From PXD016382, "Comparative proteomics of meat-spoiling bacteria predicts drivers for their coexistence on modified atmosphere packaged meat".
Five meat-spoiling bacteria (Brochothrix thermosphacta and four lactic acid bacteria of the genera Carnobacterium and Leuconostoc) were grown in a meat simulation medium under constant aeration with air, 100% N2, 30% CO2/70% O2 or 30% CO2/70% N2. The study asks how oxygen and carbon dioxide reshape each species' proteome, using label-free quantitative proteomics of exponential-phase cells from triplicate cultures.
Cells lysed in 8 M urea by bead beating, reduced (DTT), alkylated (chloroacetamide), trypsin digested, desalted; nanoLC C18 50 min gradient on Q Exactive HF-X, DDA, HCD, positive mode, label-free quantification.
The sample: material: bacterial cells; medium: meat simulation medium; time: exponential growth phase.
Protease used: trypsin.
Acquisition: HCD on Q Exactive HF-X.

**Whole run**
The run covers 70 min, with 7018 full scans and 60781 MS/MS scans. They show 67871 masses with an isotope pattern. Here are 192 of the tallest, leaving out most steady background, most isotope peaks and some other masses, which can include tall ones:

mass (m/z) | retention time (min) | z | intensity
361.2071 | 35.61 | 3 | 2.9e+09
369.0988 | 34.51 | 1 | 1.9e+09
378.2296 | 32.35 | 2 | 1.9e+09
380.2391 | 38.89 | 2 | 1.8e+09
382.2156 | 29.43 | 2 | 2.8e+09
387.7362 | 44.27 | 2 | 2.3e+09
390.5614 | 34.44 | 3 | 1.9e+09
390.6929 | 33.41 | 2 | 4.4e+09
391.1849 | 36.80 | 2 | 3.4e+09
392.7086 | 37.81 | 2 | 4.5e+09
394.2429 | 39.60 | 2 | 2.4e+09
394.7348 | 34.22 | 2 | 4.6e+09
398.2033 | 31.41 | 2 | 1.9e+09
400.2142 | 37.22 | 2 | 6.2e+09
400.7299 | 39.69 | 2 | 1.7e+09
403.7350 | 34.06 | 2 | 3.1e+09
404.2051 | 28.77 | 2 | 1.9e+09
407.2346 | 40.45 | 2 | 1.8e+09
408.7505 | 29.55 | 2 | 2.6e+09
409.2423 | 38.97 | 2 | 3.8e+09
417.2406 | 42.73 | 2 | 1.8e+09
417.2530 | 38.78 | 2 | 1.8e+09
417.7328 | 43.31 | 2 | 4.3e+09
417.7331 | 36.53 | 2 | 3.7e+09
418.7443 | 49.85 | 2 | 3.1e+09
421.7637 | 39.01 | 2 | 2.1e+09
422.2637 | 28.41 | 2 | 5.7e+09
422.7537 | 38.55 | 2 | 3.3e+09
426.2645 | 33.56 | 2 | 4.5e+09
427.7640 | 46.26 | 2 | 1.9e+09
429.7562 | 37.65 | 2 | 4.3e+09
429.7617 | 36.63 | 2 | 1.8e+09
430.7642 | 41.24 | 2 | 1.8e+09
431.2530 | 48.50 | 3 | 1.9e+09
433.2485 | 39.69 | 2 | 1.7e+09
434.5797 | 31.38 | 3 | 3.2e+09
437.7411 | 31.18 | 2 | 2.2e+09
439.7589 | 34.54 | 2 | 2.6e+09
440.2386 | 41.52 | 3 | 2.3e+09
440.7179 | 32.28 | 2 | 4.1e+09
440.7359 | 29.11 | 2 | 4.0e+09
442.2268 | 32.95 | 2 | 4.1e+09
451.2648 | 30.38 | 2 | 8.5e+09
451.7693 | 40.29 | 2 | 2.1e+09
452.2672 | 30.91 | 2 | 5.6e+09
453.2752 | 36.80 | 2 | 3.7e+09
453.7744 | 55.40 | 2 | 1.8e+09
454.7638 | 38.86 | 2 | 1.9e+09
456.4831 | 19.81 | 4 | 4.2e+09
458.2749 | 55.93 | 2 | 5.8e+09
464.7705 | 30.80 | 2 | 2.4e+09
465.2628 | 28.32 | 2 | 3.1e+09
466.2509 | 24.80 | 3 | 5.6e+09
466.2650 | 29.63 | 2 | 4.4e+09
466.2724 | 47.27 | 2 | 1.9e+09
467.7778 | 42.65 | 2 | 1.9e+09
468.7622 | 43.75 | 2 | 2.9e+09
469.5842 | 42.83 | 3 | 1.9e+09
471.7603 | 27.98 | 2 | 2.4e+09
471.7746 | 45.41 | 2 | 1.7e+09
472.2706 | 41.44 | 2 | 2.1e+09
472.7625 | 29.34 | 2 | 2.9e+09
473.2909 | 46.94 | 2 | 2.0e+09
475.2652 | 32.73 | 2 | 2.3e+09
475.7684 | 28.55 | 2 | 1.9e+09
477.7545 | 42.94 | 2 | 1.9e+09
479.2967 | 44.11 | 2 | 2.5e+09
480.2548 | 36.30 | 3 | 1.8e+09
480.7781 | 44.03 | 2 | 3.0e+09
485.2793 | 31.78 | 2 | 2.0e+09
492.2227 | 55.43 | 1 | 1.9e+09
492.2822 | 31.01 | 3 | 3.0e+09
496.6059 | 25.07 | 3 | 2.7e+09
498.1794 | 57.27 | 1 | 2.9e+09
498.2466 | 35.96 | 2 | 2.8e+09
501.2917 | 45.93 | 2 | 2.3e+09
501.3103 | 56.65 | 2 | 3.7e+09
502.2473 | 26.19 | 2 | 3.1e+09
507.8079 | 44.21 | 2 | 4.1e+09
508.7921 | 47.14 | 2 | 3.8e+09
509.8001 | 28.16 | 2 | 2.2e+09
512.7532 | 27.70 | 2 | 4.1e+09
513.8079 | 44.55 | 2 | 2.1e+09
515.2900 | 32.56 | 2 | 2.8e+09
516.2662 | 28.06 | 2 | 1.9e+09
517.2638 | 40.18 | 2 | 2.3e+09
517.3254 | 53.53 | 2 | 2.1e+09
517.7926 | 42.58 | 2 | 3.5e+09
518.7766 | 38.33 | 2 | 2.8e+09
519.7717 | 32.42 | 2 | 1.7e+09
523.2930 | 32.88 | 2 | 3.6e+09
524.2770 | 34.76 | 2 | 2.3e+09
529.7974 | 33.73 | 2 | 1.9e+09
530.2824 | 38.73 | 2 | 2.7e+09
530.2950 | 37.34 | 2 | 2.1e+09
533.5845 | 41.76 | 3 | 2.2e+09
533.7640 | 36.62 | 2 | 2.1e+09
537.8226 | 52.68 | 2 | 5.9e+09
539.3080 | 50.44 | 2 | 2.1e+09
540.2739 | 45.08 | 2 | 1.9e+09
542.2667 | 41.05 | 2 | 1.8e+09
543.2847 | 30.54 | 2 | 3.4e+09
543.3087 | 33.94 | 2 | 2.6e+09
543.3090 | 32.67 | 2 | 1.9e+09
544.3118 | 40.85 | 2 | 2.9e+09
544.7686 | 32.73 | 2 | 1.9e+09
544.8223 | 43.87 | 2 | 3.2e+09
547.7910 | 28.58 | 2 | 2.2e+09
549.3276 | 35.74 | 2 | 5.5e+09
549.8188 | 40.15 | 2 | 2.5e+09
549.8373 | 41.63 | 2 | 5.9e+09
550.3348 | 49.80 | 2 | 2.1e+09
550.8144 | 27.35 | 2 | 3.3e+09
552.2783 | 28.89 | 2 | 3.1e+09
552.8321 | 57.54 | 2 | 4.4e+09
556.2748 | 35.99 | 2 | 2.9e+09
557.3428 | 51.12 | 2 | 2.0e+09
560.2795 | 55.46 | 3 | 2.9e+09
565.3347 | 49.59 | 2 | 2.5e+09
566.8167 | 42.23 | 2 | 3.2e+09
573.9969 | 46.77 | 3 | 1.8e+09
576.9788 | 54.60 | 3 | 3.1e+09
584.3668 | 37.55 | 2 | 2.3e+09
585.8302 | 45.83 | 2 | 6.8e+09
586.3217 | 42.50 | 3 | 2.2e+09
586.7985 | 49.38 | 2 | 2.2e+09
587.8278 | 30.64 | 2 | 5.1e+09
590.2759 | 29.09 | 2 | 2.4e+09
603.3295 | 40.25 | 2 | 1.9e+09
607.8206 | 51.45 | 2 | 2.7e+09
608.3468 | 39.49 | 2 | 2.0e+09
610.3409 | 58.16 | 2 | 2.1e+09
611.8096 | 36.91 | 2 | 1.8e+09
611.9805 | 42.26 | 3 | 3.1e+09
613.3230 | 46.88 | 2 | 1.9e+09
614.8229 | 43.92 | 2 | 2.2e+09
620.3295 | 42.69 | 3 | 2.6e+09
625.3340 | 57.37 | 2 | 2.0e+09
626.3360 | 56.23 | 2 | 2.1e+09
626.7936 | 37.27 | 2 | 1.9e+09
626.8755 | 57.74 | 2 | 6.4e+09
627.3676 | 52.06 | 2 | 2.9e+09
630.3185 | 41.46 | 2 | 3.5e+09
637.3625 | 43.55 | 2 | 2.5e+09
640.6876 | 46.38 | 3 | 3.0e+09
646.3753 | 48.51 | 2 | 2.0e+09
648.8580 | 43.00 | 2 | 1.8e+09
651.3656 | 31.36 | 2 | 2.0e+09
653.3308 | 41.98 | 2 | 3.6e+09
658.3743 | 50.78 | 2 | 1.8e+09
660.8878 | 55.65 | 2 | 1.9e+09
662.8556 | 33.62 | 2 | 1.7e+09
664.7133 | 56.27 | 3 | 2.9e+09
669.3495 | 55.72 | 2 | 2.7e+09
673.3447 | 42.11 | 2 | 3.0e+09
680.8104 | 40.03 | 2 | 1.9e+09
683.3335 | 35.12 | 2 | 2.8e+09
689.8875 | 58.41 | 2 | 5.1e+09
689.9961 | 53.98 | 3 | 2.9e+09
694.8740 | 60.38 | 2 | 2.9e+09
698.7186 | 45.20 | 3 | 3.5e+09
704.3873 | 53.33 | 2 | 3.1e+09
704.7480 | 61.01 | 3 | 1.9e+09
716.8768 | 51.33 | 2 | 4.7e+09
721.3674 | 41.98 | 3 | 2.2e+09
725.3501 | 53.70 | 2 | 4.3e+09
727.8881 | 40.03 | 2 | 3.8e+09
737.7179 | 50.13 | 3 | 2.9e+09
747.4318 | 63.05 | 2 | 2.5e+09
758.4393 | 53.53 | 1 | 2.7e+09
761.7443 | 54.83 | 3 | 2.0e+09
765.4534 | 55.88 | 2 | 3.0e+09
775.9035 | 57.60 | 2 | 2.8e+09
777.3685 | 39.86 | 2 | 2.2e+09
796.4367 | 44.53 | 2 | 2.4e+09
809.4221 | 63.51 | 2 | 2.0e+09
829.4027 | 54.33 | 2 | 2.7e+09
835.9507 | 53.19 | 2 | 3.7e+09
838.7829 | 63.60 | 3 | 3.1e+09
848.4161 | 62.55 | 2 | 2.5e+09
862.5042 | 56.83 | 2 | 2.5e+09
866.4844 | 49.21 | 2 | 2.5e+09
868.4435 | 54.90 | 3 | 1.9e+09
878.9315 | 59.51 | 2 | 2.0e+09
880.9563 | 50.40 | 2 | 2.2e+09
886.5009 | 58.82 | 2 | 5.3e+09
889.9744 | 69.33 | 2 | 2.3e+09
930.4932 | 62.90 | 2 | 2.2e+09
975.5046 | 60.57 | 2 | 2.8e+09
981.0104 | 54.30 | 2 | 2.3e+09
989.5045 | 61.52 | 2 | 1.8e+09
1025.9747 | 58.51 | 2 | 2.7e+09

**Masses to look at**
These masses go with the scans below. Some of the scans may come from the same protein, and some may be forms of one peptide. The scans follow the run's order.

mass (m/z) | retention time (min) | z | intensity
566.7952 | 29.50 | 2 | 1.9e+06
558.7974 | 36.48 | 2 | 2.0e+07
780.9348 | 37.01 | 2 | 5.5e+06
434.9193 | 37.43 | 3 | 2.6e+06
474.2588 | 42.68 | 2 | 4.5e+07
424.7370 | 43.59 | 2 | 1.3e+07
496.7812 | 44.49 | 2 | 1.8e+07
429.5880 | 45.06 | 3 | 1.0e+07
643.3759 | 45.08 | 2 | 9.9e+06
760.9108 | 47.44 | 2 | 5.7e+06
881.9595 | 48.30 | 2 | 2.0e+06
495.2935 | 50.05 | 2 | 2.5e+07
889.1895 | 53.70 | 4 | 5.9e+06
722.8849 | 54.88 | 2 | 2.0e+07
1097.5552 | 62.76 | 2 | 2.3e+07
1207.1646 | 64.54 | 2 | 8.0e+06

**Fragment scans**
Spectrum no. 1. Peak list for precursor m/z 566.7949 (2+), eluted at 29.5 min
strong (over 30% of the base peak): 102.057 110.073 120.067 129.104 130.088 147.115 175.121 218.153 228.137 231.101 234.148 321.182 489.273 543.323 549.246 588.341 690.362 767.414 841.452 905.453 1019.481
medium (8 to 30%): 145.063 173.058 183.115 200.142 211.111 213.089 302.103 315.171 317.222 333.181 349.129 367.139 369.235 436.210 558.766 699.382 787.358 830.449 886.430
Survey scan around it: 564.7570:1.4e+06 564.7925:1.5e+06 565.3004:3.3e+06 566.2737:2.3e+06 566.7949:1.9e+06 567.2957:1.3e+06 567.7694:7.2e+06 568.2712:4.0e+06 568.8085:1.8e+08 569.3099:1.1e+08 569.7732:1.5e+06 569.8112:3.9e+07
Peak annotations: 129.104 -> y1-H2O+, 147.115 -> y1+, 543.323 -> y5+, 905.453 -> y8+, 228.137 -> b2+, 841.452 -> y8-CH4SO+, 130.088 -> y1-NH3+, 690.362 -> y6+, 200.142 -> a2+, 315.171 -> b3+, 333.181 -> y3+, 211.111 -> b2-NH3+
Proposed peptides:
1. INSQM(ox)PLADK	confident
From: Dephospho-CoA kinase (coaE, A0AB35FXK6)

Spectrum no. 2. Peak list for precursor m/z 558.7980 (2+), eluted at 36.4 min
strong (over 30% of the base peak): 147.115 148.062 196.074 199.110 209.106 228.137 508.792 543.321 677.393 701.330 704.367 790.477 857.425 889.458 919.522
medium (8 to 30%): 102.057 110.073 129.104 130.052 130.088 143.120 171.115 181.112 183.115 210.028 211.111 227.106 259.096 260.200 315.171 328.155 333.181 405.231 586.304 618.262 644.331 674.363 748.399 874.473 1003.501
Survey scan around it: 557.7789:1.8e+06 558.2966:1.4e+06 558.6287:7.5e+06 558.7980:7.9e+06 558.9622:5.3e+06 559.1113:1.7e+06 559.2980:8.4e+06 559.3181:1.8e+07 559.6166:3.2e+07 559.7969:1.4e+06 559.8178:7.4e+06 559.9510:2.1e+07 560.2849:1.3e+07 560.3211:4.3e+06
Compared with scan 1, the neutral mass is about 15.99 Da lighter. Shared peaks include scan 1's b2+, b3+, y1+, y3+ and y5+. Shifted by that mass: scan 1's y6+ to 674.363, y8+ to 889.458.
Peak annotations: 543.321 -> y5+, 889.458 -> y8+, 147.115 -> y1+, 228.137 -> b2+, 674.363 -> y6+, 129.104 -> y1-H2O+, 1003.501 -> y9+, 211.111 -> b2-NH3+, 315.171 -> b3+, 333.181 -> y3+, 130.088 -> y1-NH3+
Proposed peptides:
1. INSQMPLADK	confident
From: Dephospho-CoA kinase (coaE, A0AB35FXK6)
Another precursor seems to contribute: TPEISTTQIK [z=2] - 199.110 -> b2+, 260.200 -> y2+, 328.155 -> b3+, 677.393 -> y6+, 790.477 -> y7+, 919.522 -> y8+

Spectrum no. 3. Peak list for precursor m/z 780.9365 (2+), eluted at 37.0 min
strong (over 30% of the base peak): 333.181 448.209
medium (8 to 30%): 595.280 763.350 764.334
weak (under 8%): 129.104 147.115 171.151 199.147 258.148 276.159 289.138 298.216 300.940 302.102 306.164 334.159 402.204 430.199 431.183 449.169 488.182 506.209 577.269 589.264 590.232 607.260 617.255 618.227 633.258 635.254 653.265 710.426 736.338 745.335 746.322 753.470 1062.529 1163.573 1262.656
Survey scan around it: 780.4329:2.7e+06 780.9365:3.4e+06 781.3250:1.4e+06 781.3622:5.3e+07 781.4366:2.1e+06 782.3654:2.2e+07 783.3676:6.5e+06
Peak annotations: 199.147 -> b2+, 298.216 -> b3+, 1163.573 -> y10+, 171.151 -> a2+, 1062.529 -> y9+, 1262.656 -> y11+
Proposed peptides:
1. VVVVTTNSQTQIDR as its M+1 isotope	doubtful
2. VVVVTTDSQTQINR as its M+1 isotope	doubtful
The fragments do not clearly separate these candidates.
From: Dephospho-CoA kinase (coaE, A0AB35FXK6), if the peptide is right

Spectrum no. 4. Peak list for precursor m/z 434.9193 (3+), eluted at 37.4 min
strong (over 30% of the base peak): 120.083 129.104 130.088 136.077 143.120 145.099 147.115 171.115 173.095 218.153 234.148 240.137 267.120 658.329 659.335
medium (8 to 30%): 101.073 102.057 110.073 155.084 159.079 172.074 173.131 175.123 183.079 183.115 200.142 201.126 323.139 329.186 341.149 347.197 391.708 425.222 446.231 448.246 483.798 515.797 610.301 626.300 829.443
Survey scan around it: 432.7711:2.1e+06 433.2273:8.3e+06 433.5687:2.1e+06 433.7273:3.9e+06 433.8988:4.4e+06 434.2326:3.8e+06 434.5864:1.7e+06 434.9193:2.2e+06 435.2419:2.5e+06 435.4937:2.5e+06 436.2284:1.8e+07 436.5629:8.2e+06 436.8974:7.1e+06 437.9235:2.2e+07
Peak annotations: 145.099 -> a2+, 147.115 -> y1+, 173.095 -> b2+, 130.088 -> y1-NH3+, 515.797 -> y9++, 155.084 -> b2-H2O+
Proposed peptides:
1. TAVADLM(ox)ARPLK as its M+1 isotope	tentative
From: Glycerol-3-phosphate dehydrogenase [NAD(P)+] (gpsA, A0ABM9V2T0), if the peptide is right

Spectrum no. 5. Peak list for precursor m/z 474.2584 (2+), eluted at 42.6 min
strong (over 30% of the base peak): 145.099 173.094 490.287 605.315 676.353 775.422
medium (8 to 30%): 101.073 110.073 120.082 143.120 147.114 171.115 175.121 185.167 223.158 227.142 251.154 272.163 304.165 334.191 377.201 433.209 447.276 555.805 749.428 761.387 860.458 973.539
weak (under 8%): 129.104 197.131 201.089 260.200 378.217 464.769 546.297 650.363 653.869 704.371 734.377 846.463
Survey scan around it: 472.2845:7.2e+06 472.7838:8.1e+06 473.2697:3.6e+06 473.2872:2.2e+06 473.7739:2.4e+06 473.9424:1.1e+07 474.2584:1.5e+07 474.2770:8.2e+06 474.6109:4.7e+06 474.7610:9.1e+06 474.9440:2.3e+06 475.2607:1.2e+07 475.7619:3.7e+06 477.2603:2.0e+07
Peak annotations: 173.094 -> b2+, 676.353 -> y6+, 145.099 -> a2+, 775.422 -> y7+, 605.315 -> y5+, 490.287 -> y4+, 175.121 -> y1+, 143.120 -> internal AV-CO, 272.163 -> b3+, 171.115 -> internal AV, 377.201 -> y3+, 846.463 -> y8+
Proposed peptides:
1. TAVADLMAR	confident
From: Glycerol-3-phosphate dehydrogenase [NAD(P)+] (gpsA, A0ABM9V2T0)

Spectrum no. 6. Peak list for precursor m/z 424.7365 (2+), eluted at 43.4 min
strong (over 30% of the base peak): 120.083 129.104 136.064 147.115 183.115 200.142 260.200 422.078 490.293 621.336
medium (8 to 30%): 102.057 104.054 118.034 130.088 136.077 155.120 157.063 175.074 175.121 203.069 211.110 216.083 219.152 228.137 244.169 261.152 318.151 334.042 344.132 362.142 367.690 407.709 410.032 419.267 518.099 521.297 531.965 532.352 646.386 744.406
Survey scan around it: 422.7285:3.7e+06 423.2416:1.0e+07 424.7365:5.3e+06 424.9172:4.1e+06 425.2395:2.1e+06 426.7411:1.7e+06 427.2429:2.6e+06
Peak annotations: 200.142 -> a2+, 621.336 -> y5+, 129.104 -> y1-H2O+, 490.293 -> y4+, 147.115 -> y1+, 260.200 -> y2+, 228.137 -> b2+, 211.110 -> b2-NH3+, 102.057 -> Imm-E, 130.088 -> y1-NH3+, 362.142 -> internal MTE, 344.132 -> internal MTE-H2O, 104.054 -> Imm-M
Proposed peptides:
1. NLMTELK	confident
From: Dephospho-CoA kinase (coaE, A0AB35FXK6)

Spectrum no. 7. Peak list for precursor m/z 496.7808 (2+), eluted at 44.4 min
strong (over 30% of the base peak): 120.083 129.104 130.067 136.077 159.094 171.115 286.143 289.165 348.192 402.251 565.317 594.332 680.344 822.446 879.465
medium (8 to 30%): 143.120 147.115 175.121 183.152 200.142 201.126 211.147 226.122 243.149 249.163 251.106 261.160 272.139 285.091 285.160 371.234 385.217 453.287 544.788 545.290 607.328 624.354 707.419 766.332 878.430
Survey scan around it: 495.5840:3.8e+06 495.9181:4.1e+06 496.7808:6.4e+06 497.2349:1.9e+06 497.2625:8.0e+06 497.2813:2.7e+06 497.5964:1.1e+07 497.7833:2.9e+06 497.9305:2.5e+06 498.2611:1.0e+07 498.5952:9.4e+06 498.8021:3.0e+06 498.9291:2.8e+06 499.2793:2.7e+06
Peak annotations: 286.143 -> b3+, 879.465 -> y8+, 594.332 -> y5+, 129.104 -> y1-H2O+, 120.083 -> Imm-F, 348.192 -> y3+, 171.115 -> b2+, 822.446 -> y7+, 261.160 -> y2+, 707.419 -> y6+, 147.115 -> y1+, 143.120 -> a2+, 243.149 -> y2-H2O+
Proposed peptides:
1. LGDIVFSNK	confident
From: Dephospho-CoA kinase (coaE, A0AB35FXK6)

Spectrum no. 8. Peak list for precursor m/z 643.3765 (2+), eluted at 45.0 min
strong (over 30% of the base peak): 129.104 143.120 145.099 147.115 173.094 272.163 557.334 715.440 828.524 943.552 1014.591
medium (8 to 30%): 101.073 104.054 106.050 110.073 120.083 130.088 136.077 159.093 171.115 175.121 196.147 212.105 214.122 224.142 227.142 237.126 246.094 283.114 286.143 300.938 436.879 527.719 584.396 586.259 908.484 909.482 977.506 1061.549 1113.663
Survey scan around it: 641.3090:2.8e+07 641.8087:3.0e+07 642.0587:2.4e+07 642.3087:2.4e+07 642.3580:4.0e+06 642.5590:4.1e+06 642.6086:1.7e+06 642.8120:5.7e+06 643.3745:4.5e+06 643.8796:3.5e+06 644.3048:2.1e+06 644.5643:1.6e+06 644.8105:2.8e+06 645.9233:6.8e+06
Against scan 5, the neutral mass is about 338.24 Da heavier. Shared peaks include scan 5's b2+ and b3+. Shifted by that mass: that scan's y3+ to 715.440 (y6+ here), y4+ to 828.524 (y7+ here), y5+ to 943.552 (y8+ here), y6+ to 1014.591 (y9+ here), y7+ to 1113.663 (y10+ here).
Peak annotations: 173.094 -> b2+, 129.104 -> y1-H2O+, 1014.591 -> y9+, 943.552 -> y8+, 143.120 -> internal AV-CO, 272.163 -> b3+, 147.115 -> y1+, 145.099 -> a2+, 715.440 -> y6+, 557.334 -> y10++, 828.524 -> y7+, 584.396 -> y5+, 104.054 -> Imm-M, 1113.663 -> y10+, 171.115 -> internal AV, 130.088 -> y1-NH3+, 286.143 -> internal VAD
Proposed peptides:
1. TAVADLMARPLK	confident
From: Glycerol-3-phosphate dehydrogenase [NAD(P)+] (gpsA, A0ABM9V2T0)

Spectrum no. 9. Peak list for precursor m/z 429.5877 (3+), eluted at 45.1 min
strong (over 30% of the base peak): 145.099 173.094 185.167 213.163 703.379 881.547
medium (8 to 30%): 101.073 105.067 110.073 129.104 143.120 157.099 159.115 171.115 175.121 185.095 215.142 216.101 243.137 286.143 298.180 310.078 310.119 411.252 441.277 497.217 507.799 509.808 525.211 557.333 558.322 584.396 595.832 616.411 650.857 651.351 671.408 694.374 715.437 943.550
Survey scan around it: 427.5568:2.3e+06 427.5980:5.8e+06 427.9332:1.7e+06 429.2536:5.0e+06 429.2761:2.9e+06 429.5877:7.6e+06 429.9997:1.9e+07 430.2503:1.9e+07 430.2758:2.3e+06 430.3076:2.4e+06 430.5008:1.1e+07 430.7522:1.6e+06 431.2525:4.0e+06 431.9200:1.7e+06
Peak annotations: 145.099 -> a2+, 173.094 -> b2+, 715.437 -> y6+, 507.799 -> y9++, 584.396 -> y5+, 557.333 -> y10++, 129.104 -> y1-H2O+, 943.550 -> y8+, 286.143 -> internal VAD
Proposed peptides:
1. TAVADLMARPLK as its M+1 isotope	fairly confident
From: Glycerol-3-phosphate dehydrogenase [NAD(P)+] (gpsA, A0ABM9V2T0)

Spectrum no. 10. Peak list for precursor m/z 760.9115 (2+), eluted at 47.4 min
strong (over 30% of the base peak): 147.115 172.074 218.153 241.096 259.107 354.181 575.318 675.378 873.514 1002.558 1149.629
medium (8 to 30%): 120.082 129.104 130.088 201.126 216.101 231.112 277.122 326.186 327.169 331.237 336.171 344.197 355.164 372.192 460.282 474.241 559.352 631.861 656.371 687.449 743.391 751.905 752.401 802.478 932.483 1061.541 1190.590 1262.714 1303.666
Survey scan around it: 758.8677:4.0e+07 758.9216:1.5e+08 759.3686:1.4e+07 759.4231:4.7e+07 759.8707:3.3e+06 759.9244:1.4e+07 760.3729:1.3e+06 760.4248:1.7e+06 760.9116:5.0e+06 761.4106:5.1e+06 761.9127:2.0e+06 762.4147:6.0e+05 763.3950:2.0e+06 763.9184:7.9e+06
Peak annotations: 147.115 -> y1+, 218.153 -> y2+, 354.181 -> internal NEK-H2O, 129.104 -> y1-H2O+, 752.401 -> precursor-NH3++, 130.088 -> y1-NH3+, 372.192 -> internal NEK, 751.905 -> precursor-H2O++, 120.082 -> Imm-F, 1061.541 -> b9+, 201.126 -> b2+
Proposed peptides:
1. ISNEKNIDFKNAK	tentative
From: Uncharacterized protein (BTBSAS_80104, A0A2X0QR45, Brochothrix thermosphacta), if the peptide is right

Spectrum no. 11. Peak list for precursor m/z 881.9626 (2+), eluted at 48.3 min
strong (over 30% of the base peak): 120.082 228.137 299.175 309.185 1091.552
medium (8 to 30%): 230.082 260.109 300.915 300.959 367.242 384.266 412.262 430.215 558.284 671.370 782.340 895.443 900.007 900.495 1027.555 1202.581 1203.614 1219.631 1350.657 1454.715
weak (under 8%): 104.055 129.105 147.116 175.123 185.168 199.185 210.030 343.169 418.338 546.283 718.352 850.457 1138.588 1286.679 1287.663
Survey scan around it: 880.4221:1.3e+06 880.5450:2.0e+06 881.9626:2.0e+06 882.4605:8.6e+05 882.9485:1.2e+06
Peak annotations: 299.175 -> b3+, 1091.552 -> y10+, 228.137 -> b2+, 1027.555 -> y10-CH4SO+, 412.262 -> b4+, 1350.657 -> y12+, 384.266 -> a4+, 430.215 -> internal NAIM, 1202.581 -> y11-NH3+, 782.340 -> y7+, 260.109 -> internal MQ, 129.105 -> y1-H2O+, 147.116 -> y1+, 850.457 -> b8-NH3+, 104.055 -> Imm-M, 546.283 -> y10++
Proposed peptides:
1. LNAIMQPVINSAM(ox)TDK as its M+1 isotope	fairly confident
From: Dephospho-CoA kinase (coaE, A0AB35FXK6)

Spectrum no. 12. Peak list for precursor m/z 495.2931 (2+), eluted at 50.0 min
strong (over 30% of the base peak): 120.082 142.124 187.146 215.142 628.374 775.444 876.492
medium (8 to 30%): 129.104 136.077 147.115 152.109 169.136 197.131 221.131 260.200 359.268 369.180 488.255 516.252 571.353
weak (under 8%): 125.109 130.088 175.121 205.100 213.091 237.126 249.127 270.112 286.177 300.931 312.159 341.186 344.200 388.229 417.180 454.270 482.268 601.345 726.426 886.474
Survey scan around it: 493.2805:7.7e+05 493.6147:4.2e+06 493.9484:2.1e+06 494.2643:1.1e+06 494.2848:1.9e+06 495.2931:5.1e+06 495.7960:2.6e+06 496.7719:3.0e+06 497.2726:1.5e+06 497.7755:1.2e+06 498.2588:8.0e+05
Peak annotations: 775.444 -> y7+, 187.146 -> a2+, 628.374 -> y6+, 120.082 -> Imm-F, 215.142 -> b2+, 876.492 -> y8+, 571.353 -> y5+, 221.131 -> internal TF-CO, 147.115 -> y1+, 197.131 -> b2-H2O+, 129.104 -> y1-H2O+, 260.200 -> y2+, 369.180 -> internal GPDV, 359.268 -> y3+, 312.159 -> internal PDV, 388.229 -> y7++, 417.180 -> internal FGPD, 130.088 -> y1-NH3+, 205.100 -> internal FG, 286.177 -> y5++, 344.200 -> b3-H2O+, 213.091 -> internal PD, 270.112 -> internal GPD, 249.127 -> internal TF
Proposed peptides:
1. LTFGPDVIK	confident
From: Dephospho-CoA kinase (coaE, A0AB35FXK6)

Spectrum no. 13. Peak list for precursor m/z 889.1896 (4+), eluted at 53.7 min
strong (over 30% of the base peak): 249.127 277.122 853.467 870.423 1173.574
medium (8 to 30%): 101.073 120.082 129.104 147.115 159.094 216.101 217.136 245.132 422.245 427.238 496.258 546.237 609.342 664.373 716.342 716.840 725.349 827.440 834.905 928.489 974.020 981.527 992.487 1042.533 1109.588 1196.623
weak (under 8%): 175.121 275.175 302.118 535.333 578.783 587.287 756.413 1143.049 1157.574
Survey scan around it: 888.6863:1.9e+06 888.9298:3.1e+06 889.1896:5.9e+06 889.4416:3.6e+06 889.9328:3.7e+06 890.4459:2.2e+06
Peak annotations: 853.467 -> y7+, 870.423 -> b16++, 496.258 -> y4+, 159.094 -> Imm-W, 992.487 -> b18++, 120.082 -> Imm-F, 981.527 -> y8+, 427.238 -> y7++, 245.132 -> internal FP, 216.101 -> internal SQ, 834.905 -> b15++, 217.136 -> internal FP-CO, 609.342 -> y5+, 1196.623 -> y10+, 1109.588 -> y9+, 101.073 -> Imm-Q, 302.118 -> internal WD, 1143.049 -> b20++, 756.413 -> y6+, 175.121 -> y1+
Proposed peptides:
1. KFPTIM(ox)GTQHPDNANAPFWDASQQPFISAYR as its M+2 isotope	fairly confident
From: Phosphoenolpyruvate carboxylase (ppcA, A0AB35G241)

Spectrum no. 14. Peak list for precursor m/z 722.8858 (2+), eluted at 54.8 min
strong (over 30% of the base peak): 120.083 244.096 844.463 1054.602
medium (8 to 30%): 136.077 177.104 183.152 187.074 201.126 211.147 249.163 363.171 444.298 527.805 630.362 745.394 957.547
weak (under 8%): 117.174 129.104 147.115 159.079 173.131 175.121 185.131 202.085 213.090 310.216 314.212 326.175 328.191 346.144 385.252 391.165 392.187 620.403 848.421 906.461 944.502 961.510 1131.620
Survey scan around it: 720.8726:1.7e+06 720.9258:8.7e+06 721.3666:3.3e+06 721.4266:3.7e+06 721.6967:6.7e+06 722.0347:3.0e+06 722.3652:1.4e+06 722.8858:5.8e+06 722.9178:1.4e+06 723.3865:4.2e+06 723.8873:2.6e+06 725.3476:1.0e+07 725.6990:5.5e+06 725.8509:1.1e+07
Peak annotations: 1054.602 -> y10+, 244.096 -> b3+, 120.083 -> Imm-F, 844.463 -> y8+, 527.805 -> y10++, 183.152 -> internal PI-CO, 187.074 -> b2+, 745.394 -> y7+, 363.171 -> a4+, 211.147 -> internal PI, 630.362 -> y6+, 957.547 -> y9+, 444.298 -> y4+, 175.121 -> y1+, 391.165 -> b4+, 159.079 -> a2+, 310.216 -> internal PIV, 328.191 -> internal IVD
Proposed peptides:
1. DAGFPIVDADVVAR	confident
From: Dephospho-CoA kinase (coaE, A0AB35FXK6)

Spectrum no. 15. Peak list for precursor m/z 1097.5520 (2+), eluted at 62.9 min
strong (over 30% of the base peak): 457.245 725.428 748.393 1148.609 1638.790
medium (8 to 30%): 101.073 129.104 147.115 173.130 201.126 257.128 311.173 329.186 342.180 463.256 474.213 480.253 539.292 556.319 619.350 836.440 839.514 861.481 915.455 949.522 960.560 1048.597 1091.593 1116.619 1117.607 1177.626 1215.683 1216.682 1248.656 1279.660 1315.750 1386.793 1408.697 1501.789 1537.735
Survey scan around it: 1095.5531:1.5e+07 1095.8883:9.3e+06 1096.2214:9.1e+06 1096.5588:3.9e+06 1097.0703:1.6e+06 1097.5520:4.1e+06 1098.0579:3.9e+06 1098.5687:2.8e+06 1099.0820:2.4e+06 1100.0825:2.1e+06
Peak annotations: 1148.609 -> y11+, 1638.790 -> y15+, 457.245 -> b4+, 748.393 -> y7+, 619.350 -> y6+, 861.481 -> y8+, 463.256 -> y4+, 1279.660 -> y12+, 329.186 -> b3+, 101.073 -> Imm-Q, 257.128 -> internal QQ, 1408.697 -> y13+, 556.319 -> b5+, 960.560 -> y9+, 1537.735 -> y14+, 201.126 -> b2+, 129.104 -> y1-H2O+, 147.115 -> y1+, 539.292 -> b5-NH3+, 915.455 -> b8+, 1091.593 -> y10+, 173.130 -> a2+, 311.173 -> b3-H2O+
Proposed peptides:
1. SLQQVTEEMGMVIEGVNTTK	confident
From: Glycerol-3-phosphate dehydrogenase [NAD(P)+] (gpsA, A0ABM9V2T0)

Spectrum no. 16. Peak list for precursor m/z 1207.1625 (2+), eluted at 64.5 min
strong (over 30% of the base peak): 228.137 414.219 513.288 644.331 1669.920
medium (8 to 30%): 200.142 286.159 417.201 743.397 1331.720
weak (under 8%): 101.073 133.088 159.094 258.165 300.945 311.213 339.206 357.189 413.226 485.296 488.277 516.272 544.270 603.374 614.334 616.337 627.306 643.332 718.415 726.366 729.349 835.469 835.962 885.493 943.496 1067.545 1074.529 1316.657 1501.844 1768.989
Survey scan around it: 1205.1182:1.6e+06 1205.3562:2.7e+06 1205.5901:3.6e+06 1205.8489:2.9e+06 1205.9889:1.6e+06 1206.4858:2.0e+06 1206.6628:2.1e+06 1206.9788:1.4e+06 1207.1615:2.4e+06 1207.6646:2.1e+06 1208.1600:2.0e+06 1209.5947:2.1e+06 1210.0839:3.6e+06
Peak annotations: no assignments
Proposed peptides: none found

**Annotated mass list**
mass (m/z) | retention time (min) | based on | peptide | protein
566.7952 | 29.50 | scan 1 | INSQM(ox)PLADK | coaE
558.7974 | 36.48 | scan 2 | INSQMPLADK | coaE
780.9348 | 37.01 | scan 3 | VVVVTTNSQTQIDR as its M+1 isotope (only a guess) | coaE, if the peptide is right
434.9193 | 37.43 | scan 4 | TAVADLM(ox)ARPLK as its M+1 isotope (only a guess) | gpsA, if the peptide is right
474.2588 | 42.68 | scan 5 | TAVADLMAR | gpsA
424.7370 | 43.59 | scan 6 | NLMTELK | coaE
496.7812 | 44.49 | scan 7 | LGDIVFSNK | coaE
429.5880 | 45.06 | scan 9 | TAVADLMARPLK as its M+1 isotope | gpsA
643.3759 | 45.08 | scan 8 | TAVADLMARPLK | gpsA
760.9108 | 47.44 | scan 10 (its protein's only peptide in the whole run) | ISNEKNIDFKNAK (uncertain) | Uncharacterized protein (A0A2X0QR45), if the peptide is right (rests on one peptide)
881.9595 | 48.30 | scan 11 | LNAIMQPVINSAM(ox)TDK as its M+1 isotope | coaE
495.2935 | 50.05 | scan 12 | LTFGPDVIK | coaE
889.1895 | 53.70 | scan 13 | KFPTIM(ox)GTQHPDNANAPFWDASQQPFISAYR as its M+2 isotope | ppcA
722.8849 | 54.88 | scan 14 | DAGFPIVDADVVAR | coaE
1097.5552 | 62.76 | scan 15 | SLQQVTEEMGMVIEGVNTTK | gpsA
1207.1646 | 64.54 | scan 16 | unassigned | -

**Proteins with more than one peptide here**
- Scans 1, 2, 6, 7, 11, 12 and 14: 6 peptides of Dephospho-CoA kinase (coaE, A0AB35FXK6). These scans cover residues 23-36, 51-59, 68-76, 82-97, 159-168 and 191-197 of its 206 residues. Scan 3 may belong here too.
- Scans 5, 8, 9 and 15: 3 peptides of Glycerol-3-phosphate dehydrogenase [NAD(P)+] (gpsA, A0ABM9V2T0). These scans cover residues 272-291 and 322-333 of its 336 residues. Scan 4 may belong here too.